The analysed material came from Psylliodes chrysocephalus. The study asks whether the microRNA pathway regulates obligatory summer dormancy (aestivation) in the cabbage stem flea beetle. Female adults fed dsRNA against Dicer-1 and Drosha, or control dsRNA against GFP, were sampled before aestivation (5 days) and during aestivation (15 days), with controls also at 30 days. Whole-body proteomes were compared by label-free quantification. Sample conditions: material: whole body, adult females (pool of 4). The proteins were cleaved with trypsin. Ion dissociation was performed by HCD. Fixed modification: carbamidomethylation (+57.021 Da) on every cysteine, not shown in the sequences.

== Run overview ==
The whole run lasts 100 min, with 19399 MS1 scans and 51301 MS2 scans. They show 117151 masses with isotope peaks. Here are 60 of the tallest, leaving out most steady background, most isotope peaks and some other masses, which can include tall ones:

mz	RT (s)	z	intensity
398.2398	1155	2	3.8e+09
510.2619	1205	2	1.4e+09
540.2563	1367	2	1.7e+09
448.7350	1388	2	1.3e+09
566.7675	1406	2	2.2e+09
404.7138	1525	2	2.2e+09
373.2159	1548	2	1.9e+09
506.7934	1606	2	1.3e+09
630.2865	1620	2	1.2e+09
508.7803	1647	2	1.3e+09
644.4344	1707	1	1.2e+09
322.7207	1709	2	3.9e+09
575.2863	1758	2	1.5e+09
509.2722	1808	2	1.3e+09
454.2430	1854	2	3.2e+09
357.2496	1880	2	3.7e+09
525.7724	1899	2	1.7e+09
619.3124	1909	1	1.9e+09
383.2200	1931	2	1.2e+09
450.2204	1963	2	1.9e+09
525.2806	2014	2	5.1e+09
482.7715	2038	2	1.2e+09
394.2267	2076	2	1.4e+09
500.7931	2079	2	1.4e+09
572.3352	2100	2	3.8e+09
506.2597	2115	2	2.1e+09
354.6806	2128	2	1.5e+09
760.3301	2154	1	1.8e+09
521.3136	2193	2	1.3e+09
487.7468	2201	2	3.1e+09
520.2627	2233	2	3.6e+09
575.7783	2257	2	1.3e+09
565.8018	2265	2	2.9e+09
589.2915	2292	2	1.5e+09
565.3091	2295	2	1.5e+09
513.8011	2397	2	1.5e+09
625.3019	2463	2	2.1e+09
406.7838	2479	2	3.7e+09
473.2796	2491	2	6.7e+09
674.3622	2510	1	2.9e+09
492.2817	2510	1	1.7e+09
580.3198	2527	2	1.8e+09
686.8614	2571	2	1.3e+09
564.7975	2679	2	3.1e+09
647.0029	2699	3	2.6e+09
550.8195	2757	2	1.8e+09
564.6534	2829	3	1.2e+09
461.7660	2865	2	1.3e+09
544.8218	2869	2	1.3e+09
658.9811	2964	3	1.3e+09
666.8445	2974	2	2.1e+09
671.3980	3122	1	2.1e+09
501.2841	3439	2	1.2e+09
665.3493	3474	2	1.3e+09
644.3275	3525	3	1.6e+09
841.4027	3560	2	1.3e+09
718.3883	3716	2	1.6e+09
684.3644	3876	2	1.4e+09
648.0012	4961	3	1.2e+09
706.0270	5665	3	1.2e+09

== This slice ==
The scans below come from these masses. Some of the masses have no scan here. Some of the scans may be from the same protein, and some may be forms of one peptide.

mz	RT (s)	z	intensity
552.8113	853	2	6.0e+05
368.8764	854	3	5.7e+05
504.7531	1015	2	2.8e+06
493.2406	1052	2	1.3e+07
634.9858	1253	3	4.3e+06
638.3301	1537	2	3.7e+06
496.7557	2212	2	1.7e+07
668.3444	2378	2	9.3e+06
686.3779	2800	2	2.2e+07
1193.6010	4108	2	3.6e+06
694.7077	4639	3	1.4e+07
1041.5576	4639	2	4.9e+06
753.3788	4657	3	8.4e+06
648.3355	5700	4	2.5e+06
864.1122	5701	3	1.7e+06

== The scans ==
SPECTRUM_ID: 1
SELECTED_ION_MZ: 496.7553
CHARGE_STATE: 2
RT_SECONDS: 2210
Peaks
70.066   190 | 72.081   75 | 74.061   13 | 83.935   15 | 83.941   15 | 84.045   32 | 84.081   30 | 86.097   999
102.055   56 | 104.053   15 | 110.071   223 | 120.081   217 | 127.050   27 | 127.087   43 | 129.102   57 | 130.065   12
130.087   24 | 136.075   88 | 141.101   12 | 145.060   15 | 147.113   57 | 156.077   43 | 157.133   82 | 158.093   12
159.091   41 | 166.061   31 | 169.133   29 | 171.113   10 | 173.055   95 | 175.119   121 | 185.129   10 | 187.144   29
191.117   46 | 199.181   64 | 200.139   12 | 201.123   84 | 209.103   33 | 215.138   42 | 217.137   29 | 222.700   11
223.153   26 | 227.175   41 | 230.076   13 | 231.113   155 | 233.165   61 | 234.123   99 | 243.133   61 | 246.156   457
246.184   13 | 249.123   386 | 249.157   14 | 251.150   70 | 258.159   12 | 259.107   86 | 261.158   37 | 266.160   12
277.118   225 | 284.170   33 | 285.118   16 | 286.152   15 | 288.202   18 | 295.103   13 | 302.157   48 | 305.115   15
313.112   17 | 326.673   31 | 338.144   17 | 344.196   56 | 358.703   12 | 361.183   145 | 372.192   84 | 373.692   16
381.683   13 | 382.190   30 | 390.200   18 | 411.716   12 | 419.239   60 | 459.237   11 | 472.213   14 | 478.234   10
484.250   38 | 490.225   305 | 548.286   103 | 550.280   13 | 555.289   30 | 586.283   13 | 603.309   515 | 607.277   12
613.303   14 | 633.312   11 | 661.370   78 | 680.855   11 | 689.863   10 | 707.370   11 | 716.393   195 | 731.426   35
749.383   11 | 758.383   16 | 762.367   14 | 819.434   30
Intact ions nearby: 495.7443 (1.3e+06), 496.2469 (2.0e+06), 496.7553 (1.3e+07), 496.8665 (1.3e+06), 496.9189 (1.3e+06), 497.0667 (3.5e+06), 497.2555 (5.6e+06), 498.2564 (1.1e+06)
Putative peptide: EFILEDAR (99%)
Fragment annotation:
  84.05 immonium E-H2O
  86.10 immonium L/I
  102.06 a1
  120.08 immonium F
  158.09 y1-NH3
  175.12 y1
  199.18 internal IL-CO
  215.14 internal LE-CO
  227.18 internal IL
  233.17 internal FI-CO
  243.13 internal LE
  246.16 y2
  249.12 a2
  259.11 b2-H2O
  261.16 internal FI
  277.12 b2
  302.16 y5 2+
  358.70 y6 2+
  361.18 y3
  372.19 b3-H2O
  390.20 b3
  472.21 y4-H2O
  490.23 y4
  586.28 y5-NH3
  603.31 y5
  716.39 y6

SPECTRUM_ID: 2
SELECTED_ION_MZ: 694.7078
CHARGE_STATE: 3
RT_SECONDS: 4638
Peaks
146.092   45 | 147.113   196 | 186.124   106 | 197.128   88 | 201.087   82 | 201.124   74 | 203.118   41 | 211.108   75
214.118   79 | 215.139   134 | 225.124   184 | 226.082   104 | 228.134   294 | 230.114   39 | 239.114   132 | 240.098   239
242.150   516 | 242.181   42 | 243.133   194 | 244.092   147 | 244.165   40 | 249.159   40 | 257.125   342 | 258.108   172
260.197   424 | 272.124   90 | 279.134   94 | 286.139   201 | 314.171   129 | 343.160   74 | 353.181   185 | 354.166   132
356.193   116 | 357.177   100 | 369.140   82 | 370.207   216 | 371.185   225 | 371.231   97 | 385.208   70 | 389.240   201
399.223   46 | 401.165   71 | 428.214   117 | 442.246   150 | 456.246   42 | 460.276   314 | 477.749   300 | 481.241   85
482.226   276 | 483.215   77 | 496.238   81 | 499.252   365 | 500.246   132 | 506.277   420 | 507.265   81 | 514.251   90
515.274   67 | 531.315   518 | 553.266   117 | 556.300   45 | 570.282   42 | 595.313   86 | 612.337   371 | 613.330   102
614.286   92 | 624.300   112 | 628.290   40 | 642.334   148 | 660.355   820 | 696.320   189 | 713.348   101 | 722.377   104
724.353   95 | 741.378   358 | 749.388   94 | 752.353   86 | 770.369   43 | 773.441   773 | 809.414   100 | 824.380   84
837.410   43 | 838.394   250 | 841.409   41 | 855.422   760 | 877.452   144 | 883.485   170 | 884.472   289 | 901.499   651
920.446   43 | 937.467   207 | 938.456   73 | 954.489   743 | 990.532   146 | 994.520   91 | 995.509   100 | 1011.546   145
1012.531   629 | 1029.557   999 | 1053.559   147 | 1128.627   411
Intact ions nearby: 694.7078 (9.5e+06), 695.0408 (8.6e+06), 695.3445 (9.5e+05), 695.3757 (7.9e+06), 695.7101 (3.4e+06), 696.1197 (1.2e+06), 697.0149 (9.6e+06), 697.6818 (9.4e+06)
Putative peptide: LQQELENVVQQLEAAELK (99%)
Fragment annotation:
  147.11 y1
  186.12 internal NV-CO
  201.09 internal EA
  214.12 internal NV
  215.14 internal EL-CO
  225.12 b2-NH3
  226.08 internal EN-H2O
  228.13 internal VQ
  230.11 internal QE-CO
  240.10 internal QE-H2O
  242.15 b2
  243.13 internal EL
  244.09 internal EN
  257.13 internal QQ
  258.11 internal QE
  260.20 y2
  272.12 internal EAA
  314.17 internal LEA
  343.16 internal ENV
  353.18 b3-NH3
  356.19 internal VQQ
  357.18 internal LEN
  370.21 b3
  371.23 y3-H2O
  385.21 internal LEAA
  389.24 y3
  401.17 internal EAAE
  442.25 y8-H2O 2+
  456.25 internal LENV
  460.28 y4
  481.24 b4-H2O
  482.23 b4-NH3
  499.25 b4
  506.28 y9-H2O 2+
  531.32 y5
  556.30 y10-NH3 2+
  595.31 b5-NH3
  612.34 b5
  660.36 y6
  724.35 b6-NH3
  741.38 b6
  773.44 y7
  837.41 b7-H2O
  838.39 b7-NH3
  855.42 b7
  883.49 y8-H2O
  884.47 y8-NH3
  901.50 y8
  937.47 b8-NH3
  954.49 b8
  1011.55 y9-H2O
  1012.53 y9-NH3
  1029.56 y9
  1053.56 b9
  1128.63 y10

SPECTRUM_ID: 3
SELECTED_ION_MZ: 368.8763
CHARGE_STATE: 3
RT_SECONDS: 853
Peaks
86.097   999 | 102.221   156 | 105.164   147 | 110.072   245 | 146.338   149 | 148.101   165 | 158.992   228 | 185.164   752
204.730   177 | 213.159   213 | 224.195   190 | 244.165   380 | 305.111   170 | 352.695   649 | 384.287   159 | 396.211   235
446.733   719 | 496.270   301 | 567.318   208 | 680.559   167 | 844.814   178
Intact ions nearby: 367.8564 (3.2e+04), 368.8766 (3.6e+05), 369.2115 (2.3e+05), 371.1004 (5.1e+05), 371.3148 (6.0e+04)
Putative peptide: LVTSHSVHPK (95%)
Fragment annotation:
  86.10 immonium L/I
  110.07 immonium H
  185.16 a2
  213.16 b2
  244.17 y2
  352.70 y6 2+
  396.21 y7 2+
  446.73 y8 2+
  496.27 y9 2+
  567.32 y5

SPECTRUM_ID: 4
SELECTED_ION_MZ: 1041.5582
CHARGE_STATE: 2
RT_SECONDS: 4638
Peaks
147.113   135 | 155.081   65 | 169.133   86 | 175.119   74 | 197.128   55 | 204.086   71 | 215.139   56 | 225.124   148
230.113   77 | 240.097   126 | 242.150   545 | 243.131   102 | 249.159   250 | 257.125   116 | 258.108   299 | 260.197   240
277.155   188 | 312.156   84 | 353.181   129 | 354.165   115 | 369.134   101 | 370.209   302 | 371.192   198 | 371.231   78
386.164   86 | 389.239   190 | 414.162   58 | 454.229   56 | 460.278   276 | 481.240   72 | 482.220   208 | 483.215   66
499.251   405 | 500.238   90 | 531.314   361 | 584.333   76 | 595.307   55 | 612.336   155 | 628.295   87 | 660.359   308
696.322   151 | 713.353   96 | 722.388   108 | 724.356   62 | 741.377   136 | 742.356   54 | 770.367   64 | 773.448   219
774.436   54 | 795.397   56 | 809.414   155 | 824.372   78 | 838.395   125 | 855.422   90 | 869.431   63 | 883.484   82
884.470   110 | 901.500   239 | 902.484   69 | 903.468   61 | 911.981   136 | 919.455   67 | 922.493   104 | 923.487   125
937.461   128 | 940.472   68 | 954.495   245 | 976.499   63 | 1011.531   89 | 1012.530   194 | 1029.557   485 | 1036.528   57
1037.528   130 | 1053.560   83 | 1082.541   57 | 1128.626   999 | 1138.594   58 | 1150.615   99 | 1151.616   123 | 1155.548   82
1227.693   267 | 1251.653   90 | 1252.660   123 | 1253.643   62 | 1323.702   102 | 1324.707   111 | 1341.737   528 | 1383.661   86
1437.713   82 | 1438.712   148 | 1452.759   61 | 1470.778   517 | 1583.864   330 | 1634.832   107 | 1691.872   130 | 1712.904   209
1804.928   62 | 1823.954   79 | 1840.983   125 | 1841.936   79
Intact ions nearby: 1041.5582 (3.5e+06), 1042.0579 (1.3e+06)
Same neutral mass as scan 2, in a different charge state and at about the same time. Recurring here: that scan's y3, y4, y5, y6, y7, y8, y9 and y10.
Putative peptide: LQQELENVVQQLEAAELK (99%)
Fragment annotation:
  147.11 y1
  225.12 b2-NH3
  230.11 internal QE-CO
  240.10 internal QE-H2O
  242.15 b2
  257.13 internal QQ
  258.11 internal QE
  260.20 y2
  353.18 b3-NH3
  370.21 b3
  371.19 internal QEL
  371.23 y3-H2O
  386.16 internal QQE
  389.24 y3
  460.28 y4
  481.24 b4-H2O
  482.22 b4-NH3
  499.25 b4
  500.24 internal QELE
  531.31 y5
  595.31 b5-NH3
  612.34 b5
  660.36 y6
  724.36 b6-NH3
  741.38 b6
  773.45 y7
  838.40 b7-NH3
  855.42 b7
  883.48 y8-H2O
  884.47 y8-NH3
  901.50 y8
  911.98 y16-H2O 2+
  937.46 b8-NH3
  954.50 b8
  976.50 y17-NH3 2+
  1012.53 y9-NH3
  1029.56 y9
  1036.53 b9-NH3
  1053.56 b9
  1128.63 y10
  1227.69 y11
  1324.71 y12-NH3
  1341.74 y12
  1452.76 y13-H2O
  1470.78 y13
  1583.86 y14
  1712.90 y15
  1823.95 y16-NH3

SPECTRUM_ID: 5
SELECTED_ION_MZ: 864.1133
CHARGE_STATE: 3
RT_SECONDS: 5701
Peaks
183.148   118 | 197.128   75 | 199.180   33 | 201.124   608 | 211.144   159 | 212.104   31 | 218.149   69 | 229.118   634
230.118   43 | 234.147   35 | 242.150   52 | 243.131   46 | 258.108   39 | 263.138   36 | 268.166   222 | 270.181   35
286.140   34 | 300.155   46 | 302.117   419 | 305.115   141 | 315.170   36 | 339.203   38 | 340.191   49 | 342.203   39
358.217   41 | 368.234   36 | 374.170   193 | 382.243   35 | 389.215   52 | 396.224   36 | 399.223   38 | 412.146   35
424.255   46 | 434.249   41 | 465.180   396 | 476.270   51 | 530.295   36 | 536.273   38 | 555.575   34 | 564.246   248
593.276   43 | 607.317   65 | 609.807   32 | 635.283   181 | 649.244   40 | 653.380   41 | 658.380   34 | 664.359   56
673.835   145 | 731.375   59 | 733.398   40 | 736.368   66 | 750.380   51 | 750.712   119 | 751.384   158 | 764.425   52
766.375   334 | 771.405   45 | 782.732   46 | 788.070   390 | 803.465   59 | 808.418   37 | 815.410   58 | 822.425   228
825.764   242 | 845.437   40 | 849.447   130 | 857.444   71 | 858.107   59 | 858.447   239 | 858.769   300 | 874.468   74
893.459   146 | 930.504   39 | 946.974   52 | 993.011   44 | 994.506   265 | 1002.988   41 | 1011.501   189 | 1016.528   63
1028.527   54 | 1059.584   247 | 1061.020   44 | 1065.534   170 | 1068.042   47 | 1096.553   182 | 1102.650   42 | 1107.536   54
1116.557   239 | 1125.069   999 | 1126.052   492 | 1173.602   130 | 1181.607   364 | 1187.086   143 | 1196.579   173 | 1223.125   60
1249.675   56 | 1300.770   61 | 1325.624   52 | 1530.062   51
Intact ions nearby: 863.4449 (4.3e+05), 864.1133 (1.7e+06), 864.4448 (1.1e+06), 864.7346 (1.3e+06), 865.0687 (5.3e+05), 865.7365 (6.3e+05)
Putative peptide: DLIGGLEQQLLQANPILEAFGNAK with a potassium ion in place of a proton (+37.956 Da) (unlocalised) (90%)
Fragment annotation:
  201.12 a2
  218.15 y2
  229.12 b2
  315.17 y3-NH3
  342.20 b3
  389.22 y4
  396.22 internal ANPI
  399.22 b4
  530.30 y10 2+
  536.27 y5
  607.32 y6
  736.37 y7
  750.38 y21 3+
  750.71 y21 3+ 13C
  849.45 y8
  858.11 prec-H2O 3+
  858.45 prec-NH3 3+
  1002.99 y18-NH3 2+
  1011.50 y18 2+
  1059.58 y10
  1068.04 y19 2+
  1096.55 y20 2+
  1116.56 y21-NH3 2+
  1125.07 y21 2+
  1181.61 y22 2+

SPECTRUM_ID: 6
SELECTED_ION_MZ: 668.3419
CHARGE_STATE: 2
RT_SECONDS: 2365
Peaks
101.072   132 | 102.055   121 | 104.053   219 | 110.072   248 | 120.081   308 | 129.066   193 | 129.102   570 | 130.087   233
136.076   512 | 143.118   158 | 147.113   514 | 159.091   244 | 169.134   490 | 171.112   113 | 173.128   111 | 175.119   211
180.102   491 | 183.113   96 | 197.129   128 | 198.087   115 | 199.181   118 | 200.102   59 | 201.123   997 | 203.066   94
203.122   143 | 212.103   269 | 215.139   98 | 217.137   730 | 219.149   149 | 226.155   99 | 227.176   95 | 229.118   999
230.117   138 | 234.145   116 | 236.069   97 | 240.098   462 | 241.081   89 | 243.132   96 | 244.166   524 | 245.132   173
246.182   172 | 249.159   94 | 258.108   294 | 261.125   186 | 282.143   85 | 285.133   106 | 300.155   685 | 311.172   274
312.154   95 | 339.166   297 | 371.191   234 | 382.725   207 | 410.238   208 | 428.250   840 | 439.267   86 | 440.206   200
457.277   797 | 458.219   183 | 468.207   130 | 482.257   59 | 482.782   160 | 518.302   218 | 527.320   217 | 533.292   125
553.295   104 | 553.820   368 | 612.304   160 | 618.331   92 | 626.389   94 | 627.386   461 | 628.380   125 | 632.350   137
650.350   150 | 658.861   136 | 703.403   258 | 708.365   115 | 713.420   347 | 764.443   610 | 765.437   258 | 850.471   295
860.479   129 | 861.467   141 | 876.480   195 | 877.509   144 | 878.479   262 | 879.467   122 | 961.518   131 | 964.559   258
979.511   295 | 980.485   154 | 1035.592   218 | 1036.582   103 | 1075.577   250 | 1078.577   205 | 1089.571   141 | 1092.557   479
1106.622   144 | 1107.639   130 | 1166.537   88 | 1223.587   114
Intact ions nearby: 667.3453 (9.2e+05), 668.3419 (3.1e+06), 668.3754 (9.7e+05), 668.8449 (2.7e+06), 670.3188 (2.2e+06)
Putative peptide: EQVEFAVEAVSK (99%)
Fragment annotation:
  101.07 immonium Q
  102.06 a1
  120.08 immonium F
  129.10 y1-H2O
  130.09 y1-NH3
  147.11 y1
  234.15 y2
  240.10 b2-H2O
  241.08 b2-NH3
  258.11 b2
  339.17 b3-H2O
  468.21 b4-H2O
  533.29 y5
  703.40 y7
  850.47 y8
  979.51 y9
  1078.58 y10

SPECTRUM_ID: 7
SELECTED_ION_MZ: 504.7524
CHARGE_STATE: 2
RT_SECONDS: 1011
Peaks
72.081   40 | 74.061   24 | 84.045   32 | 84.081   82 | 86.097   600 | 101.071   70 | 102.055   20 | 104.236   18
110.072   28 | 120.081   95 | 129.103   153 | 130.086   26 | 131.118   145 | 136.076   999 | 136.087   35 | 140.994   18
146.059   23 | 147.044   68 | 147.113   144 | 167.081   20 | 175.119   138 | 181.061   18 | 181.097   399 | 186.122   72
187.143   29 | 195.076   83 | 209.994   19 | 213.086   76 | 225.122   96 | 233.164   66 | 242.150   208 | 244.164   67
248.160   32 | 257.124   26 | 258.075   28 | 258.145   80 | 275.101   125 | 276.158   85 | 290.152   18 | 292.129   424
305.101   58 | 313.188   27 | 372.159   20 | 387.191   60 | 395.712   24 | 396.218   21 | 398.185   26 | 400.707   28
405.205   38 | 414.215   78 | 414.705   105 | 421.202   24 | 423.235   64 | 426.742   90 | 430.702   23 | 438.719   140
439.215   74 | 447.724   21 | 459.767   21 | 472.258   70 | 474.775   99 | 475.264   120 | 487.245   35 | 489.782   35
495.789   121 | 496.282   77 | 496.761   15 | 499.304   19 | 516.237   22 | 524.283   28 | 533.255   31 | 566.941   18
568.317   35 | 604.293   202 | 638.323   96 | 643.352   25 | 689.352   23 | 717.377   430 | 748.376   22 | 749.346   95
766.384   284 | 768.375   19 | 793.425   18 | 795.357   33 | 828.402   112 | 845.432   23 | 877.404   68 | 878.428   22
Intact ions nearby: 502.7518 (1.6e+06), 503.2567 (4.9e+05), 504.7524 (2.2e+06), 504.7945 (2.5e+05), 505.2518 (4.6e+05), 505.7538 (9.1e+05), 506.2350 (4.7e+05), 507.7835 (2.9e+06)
Putative peptide: YQLAQEEK (99%)
Fragment annotation:
  84.05 immonium E-H2O
  84.08 immonium K-NH3
  86.10 immonium L/I
  101.07 immonium Q
  102.06 immonium E
  129.10 y1-H2O
  130.09 y1-NH3
  136.08 immonium Y
  147.11 y1
  242.15 internal QL
  258.15 y2-H2O
  275.10 b2-NH3
  276.16 y2
  292.13 b2
  313.19 internal QLA
  387.19 y3-H2O
  414.22 y7-H2O 2+
  414.71 y7-NH3 2+
  516.24 y4-NH3
  533.26 y4
  604.29 y5
  717.38 y6
  828.40 y7-NH3
  845.43 y7

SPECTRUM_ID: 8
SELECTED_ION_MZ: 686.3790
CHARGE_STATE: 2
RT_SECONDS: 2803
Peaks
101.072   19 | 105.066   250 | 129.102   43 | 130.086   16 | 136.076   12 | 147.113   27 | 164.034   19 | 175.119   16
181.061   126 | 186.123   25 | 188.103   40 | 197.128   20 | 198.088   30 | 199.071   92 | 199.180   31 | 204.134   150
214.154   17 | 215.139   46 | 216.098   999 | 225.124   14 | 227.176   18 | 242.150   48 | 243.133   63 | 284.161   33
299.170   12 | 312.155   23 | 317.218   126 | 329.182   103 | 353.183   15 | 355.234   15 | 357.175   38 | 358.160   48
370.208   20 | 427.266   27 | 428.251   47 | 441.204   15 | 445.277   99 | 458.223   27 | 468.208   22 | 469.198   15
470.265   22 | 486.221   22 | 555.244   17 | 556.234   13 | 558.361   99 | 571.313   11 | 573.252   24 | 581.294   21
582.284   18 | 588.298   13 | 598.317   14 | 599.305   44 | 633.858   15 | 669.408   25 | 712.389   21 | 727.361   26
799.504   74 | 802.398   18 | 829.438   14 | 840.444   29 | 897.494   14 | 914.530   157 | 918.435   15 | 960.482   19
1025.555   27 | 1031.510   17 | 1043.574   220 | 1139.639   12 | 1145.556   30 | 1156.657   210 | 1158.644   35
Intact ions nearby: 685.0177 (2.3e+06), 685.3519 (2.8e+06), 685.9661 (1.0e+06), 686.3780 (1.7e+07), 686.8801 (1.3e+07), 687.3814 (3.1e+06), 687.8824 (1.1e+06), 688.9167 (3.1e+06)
Putative peptide: SQIEDLQLQLGK (99%)
Fragment annotation:
  101.07 immonium Q
  129.10 y1-H2O
  130.09 y1-NH3
  147.11 y1
  186.12 y2-H2O
  188.10 a2
  198.09 b2-H2O
  199.07 b2-NH3
  204.13 y2
  214.15 internal QI-CO
  215.14 internal IE-CO
  216.10 b2
  225.12 internal IE-H2O
  242.15 internal QI
  243.13 internal IE
  299.17 internal QLG
  312.16 b3-NH3
  317.22 y3
  329.18 b3
  355.23 internal LQL
  357.18 internal DLQ
  358.16 internal IED
  370.21 internal QLQ
  427.27 y4-H2O
  428.25 y4-NH3
  445.28 y4
  458.22 b4
  486.22 internal QIED
  555.24 b5-H2O
  558.36 y5
  573.25 b5
  633.86 y11-H2O 2+
  799.50 y7
  914.53 y8
  1025.56 y9-H2O
  1043.57 y9
  1139.64 y10-NH3
  1156.66 y10

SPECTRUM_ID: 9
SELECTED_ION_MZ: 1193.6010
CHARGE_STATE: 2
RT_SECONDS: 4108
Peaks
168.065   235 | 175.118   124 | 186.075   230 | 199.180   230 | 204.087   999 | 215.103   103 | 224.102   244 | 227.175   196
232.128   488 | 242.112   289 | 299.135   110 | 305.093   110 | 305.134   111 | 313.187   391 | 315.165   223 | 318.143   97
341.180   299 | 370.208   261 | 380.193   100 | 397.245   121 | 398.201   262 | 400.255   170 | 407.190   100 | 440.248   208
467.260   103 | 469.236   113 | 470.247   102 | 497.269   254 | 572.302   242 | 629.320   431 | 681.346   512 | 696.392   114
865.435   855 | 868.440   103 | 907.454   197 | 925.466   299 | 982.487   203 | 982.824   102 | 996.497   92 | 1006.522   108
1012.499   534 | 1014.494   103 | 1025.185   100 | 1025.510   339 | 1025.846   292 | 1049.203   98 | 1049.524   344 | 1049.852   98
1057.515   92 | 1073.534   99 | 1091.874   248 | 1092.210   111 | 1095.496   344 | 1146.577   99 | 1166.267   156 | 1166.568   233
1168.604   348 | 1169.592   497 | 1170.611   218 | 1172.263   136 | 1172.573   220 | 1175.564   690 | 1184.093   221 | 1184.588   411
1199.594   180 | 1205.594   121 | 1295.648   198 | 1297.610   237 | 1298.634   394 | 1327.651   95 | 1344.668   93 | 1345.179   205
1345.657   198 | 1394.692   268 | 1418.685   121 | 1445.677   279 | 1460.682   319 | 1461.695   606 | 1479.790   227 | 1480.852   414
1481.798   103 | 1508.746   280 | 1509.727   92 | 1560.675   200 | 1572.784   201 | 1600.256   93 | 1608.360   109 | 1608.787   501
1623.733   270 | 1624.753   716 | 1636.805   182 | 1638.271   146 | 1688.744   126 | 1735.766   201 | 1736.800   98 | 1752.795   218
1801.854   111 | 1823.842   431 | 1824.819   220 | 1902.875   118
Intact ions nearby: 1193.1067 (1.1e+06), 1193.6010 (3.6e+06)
Putative peptide: KLQ[Deamidated]LTIQDLEEQLEEEEAAR (45%) or another sequence or form (55%)
Fragment annotation:
  175.12 y1
  1184.59 prec-H2O 2+
  1295.65 b11-NH3
  1445.68 y12
  1560.68 y13
  1688.74 y14
  1801.85 y15
  1902.88 y16

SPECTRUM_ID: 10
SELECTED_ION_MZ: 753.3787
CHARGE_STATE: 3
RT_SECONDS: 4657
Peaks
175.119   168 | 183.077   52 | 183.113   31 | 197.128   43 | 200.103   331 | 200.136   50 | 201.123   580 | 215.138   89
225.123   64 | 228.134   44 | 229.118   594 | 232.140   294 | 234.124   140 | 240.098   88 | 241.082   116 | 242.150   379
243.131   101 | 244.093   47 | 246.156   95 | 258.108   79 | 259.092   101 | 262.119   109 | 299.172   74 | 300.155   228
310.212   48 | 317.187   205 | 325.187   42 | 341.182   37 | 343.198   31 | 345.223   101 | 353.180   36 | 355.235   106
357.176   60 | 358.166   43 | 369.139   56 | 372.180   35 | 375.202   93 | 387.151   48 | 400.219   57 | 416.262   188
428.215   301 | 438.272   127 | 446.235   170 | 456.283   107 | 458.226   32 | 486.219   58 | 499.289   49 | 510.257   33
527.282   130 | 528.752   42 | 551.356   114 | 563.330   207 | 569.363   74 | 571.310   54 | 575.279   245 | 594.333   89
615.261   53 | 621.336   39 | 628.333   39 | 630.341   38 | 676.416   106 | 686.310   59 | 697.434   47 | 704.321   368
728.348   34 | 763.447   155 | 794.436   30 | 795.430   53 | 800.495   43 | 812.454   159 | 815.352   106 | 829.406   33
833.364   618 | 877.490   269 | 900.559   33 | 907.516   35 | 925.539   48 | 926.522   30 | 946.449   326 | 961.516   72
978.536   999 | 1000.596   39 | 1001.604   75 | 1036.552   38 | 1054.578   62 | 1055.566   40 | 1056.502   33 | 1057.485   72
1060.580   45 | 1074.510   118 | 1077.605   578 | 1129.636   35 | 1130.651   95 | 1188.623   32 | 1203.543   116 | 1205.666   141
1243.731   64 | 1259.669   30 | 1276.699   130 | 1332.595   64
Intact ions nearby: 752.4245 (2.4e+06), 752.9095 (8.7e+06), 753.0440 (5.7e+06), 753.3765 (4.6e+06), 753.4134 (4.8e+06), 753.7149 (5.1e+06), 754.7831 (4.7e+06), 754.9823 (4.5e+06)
Putative peptide: LQLTIQDLEEQLEEEEAAR at M+1 (99%)
Fragment annotation:
  175.12 y1
  225.12 b2-NH3
  242.15 b2
  246.16 y2
  325.19 internal QLT-H2O
  343.20 internal QLT
  355.24 b3
  357.18 internal IQD
  369.14 internal EEQ-H2O
  387.15 internal EEQ
  438.27 b4-H2O
  446.24 y4
  456.28 b4
  458.23 internal TIQD
  486.22 internal QDLE
  528.75 y9-H2O 2+
  551.36 b5-H2O
  569.36 b5
  575.28 y5
  686.31 y6-H2O
  697.43 b6
  704.32 y6
  794.44 b7-H2O
  795.43 b7-NH3
  812.45 b7
  815.35 y7-H2O
  833.36 y7
  907.52 b8-H2O
  925.54 b8
  946.45 y8
  1054.58 b9
  1056.50 y9-H2O
  1057.49 y9-NH3
  1074.51 y9
  1203.54 y10
  1332.60 y11

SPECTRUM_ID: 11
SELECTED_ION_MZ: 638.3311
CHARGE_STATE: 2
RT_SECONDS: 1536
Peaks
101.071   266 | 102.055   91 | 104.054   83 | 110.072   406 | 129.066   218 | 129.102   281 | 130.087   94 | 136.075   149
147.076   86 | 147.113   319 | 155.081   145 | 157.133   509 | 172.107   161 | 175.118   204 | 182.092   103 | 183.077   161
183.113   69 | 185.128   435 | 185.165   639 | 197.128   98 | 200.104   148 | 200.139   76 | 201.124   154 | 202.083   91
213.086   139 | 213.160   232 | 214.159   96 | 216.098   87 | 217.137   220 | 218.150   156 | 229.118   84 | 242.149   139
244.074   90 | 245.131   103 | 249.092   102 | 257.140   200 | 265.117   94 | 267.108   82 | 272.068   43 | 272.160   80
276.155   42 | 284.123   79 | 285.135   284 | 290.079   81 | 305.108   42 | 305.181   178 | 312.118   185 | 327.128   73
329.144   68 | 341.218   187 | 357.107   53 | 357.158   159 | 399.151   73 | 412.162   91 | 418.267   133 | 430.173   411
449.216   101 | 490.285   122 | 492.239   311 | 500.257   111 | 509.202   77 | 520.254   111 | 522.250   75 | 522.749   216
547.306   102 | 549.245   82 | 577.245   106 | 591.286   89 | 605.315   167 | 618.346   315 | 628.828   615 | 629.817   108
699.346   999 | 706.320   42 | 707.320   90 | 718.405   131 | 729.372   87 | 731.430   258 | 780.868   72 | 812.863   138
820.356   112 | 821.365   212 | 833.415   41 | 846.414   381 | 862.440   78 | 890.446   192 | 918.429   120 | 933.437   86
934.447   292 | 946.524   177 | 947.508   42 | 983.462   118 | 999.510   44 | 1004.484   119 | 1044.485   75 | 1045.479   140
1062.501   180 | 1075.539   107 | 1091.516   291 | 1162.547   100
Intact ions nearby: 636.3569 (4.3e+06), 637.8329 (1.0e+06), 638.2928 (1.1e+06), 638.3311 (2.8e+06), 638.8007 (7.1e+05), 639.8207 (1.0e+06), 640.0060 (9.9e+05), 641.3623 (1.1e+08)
Putative peptide: QAESQLAELSAK at M+1 (90%)
Fragment annotation:
  101.07 a1
  102.06 immonium E
  129.10 y1-H2O
  130.09 y1-NH3
  147.11 y1
  172.11 a2
  182.09 b2-H2O
  183.08 b2-NH3
  200.10 b2
  200.14 y2-H2O
  201.12 y2-NH3
  218.15 y2
  272.16 internal LSA
  305.18 y3
  312.12 b3-NH3
  329.14 b3
  399.15 b4-NH3
  418.27 y4
  547.31 y5
  618.35 y6
  628.83 prec-H2O 2+
  731.43 y7
  946.52 y9

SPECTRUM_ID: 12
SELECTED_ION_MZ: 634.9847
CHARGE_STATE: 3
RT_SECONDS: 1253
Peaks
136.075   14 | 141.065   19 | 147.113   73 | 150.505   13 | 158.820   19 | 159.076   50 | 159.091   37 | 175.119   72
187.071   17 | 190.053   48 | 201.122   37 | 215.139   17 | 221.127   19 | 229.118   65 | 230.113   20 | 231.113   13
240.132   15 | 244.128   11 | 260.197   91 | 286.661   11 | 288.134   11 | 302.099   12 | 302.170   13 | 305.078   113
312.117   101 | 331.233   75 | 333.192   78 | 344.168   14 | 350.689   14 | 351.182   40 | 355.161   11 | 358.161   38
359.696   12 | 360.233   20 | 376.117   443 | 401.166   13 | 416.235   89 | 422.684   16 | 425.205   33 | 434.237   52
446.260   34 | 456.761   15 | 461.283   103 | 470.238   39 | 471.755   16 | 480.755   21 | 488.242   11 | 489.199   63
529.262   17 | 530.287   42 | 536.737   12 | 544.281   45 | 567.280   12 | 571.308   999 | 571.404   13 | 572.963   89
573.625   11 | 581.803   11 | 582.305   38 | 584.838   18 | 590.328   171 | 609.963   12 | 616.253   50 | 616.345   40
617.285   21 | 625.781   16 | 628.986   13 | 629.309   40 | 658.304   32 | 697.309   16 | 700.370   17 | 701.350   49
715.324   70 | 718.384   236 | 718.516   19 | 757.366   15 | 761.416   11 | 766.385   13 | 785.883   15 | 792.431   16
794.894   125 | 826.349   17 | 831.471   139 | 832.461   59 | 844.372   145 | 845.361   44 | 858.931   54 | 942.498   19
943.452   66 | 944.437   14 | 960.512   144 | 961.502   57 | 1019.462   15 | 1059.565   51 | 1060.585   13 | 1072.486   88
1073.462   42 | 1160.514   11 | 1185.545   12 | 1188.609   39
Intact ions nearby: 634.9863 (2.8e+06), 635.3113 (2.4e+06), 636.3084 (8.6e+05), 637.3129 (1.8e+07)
Putative peptide: GEKGDEVEVELQETGKR (99%)
Fragment annotation:
  159.08 a2
  175.12 y1
  187.07 b2
  286.66 y5-H2O 2+
  302.10 internal GDE
  350.69 y6-H2O 2+
  351.18 y6-NH3 2+
  355.16 b4-NH3
  358.16 b7 2+
  359.70 y6 2+
  360.23 y3
  401.17 internal GDEV
  416.24 y7 2+
  422.68 b8 2+
  461.28 y4
  471.76 y8-H2O 2+
  480.76 y8 2+
  530.29 y9 2+
  536.74 b10 2+
  572.96 y15 3+
  590.33 y5
  616.25 b6
  628.99 prec-H2O 3+
  629.31 prec-NH3 3+
  697.31 b7-H2O
  700.37 y6-H2O
  701.35 y6-NH3
  715.32 b7
  718.38 y6
  757.37 y13-H2O 2+
  766.39 y13 2+
  785.88 y14-H2O 2+
  794.89 y14 2+
  826.35 b8-H2O
  831.47 y7
  844.37 b8
  858.93 y15 2+
  942.50 y8-H2O
  943.45 b9
  960.51 y8
  1059.57 y9
  1072.49 b10
  1185.55 b11
  1188.61 y10

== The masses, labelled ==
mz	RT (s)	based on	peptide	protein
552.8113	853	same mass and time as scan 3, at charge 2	LVTSHSVHPK	Myosin heavy chain, non-muscle (A0A9P0CKH4)
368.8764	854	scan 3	LVTSHSVHPK	Myosin heavy chain, non-muscle (A0A9P0CKH4)
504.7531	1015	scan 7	YQLAQEEK	Myosin heavy chain, non-muscle (A0A9P0CKH4)
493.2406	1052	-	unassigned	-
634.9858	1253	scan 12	GEKGDEVEVELQETGKR	Myosin heavy chain, non-muscle (A0A9P0CKH4)
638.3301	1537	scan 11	QAESQLAELSAK at M+1	Myosin heavy chain, non-muscle (A0A9P0CKH4)
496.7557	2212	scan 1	EFILEDAR	Myosin heavy chain, non-muscle (A0A9P0CKH4)
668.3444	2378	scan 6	EQVEFAVEAVSK	Myosin heavy chain, non-muscle (A0A9P0CKH4)
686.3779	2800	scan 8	SQIEDLQLQLGK	Myosin heavy chain, non-muscle (A0A9P0CKH4)
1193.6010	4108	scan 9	KLQ[Deamidated]LTIQDLEEQLEEEEAAR (only a guess)	Myosin heavy chain, non-muscle (A0A9P0CKH4), if the peptide is right
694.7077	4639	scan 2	LQQELENVVQQLEAAELK	Myosin heavy chain, non-muscle (A0A9P0CKH4)
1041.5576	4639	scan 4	LQQELENVVQQLEAAELK	Myosin heavy chain, non-muscle (A0A9P0CKH4)
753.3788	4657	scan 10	LQLTIQDLEEQLEEEEAAR at M+1	Myosin heavy chain, non-muscle (A0A9P0CKH4)
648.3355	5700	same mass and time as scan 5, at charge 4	DLIGGLEQQLLQANPILEAFGNAK and a potassium ion in place of a proton (+37.956 Da), position not fixed by the fragments	Myosin heavy chain, non-muscle (A0A9P0CKH4)
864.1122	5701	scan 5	DLIGGLEQQLLQANPILEAFGNAK with a potassium ion in place of a proton (+37.956 Da) (unlocalised)	Myosin heavy chain, non-muscle (A0A9P0CKH4)

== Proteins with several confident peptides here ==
- Scans 1, 2, 3, 4, 5, 6, 7, 8, 10, 11 and 12: 10 peptides of Myosin heavy chain, non-muscle (PSYICH_LOCUS2261, A0A9P0CKH4). These scans cover residues 80-96, 240-263, 329-336, 446-457, 581-590, 891-898, 957-975, 1085-1096, 1265-1276 and 1294-1311 of its 1982 residues. Scan 9 may belong here too.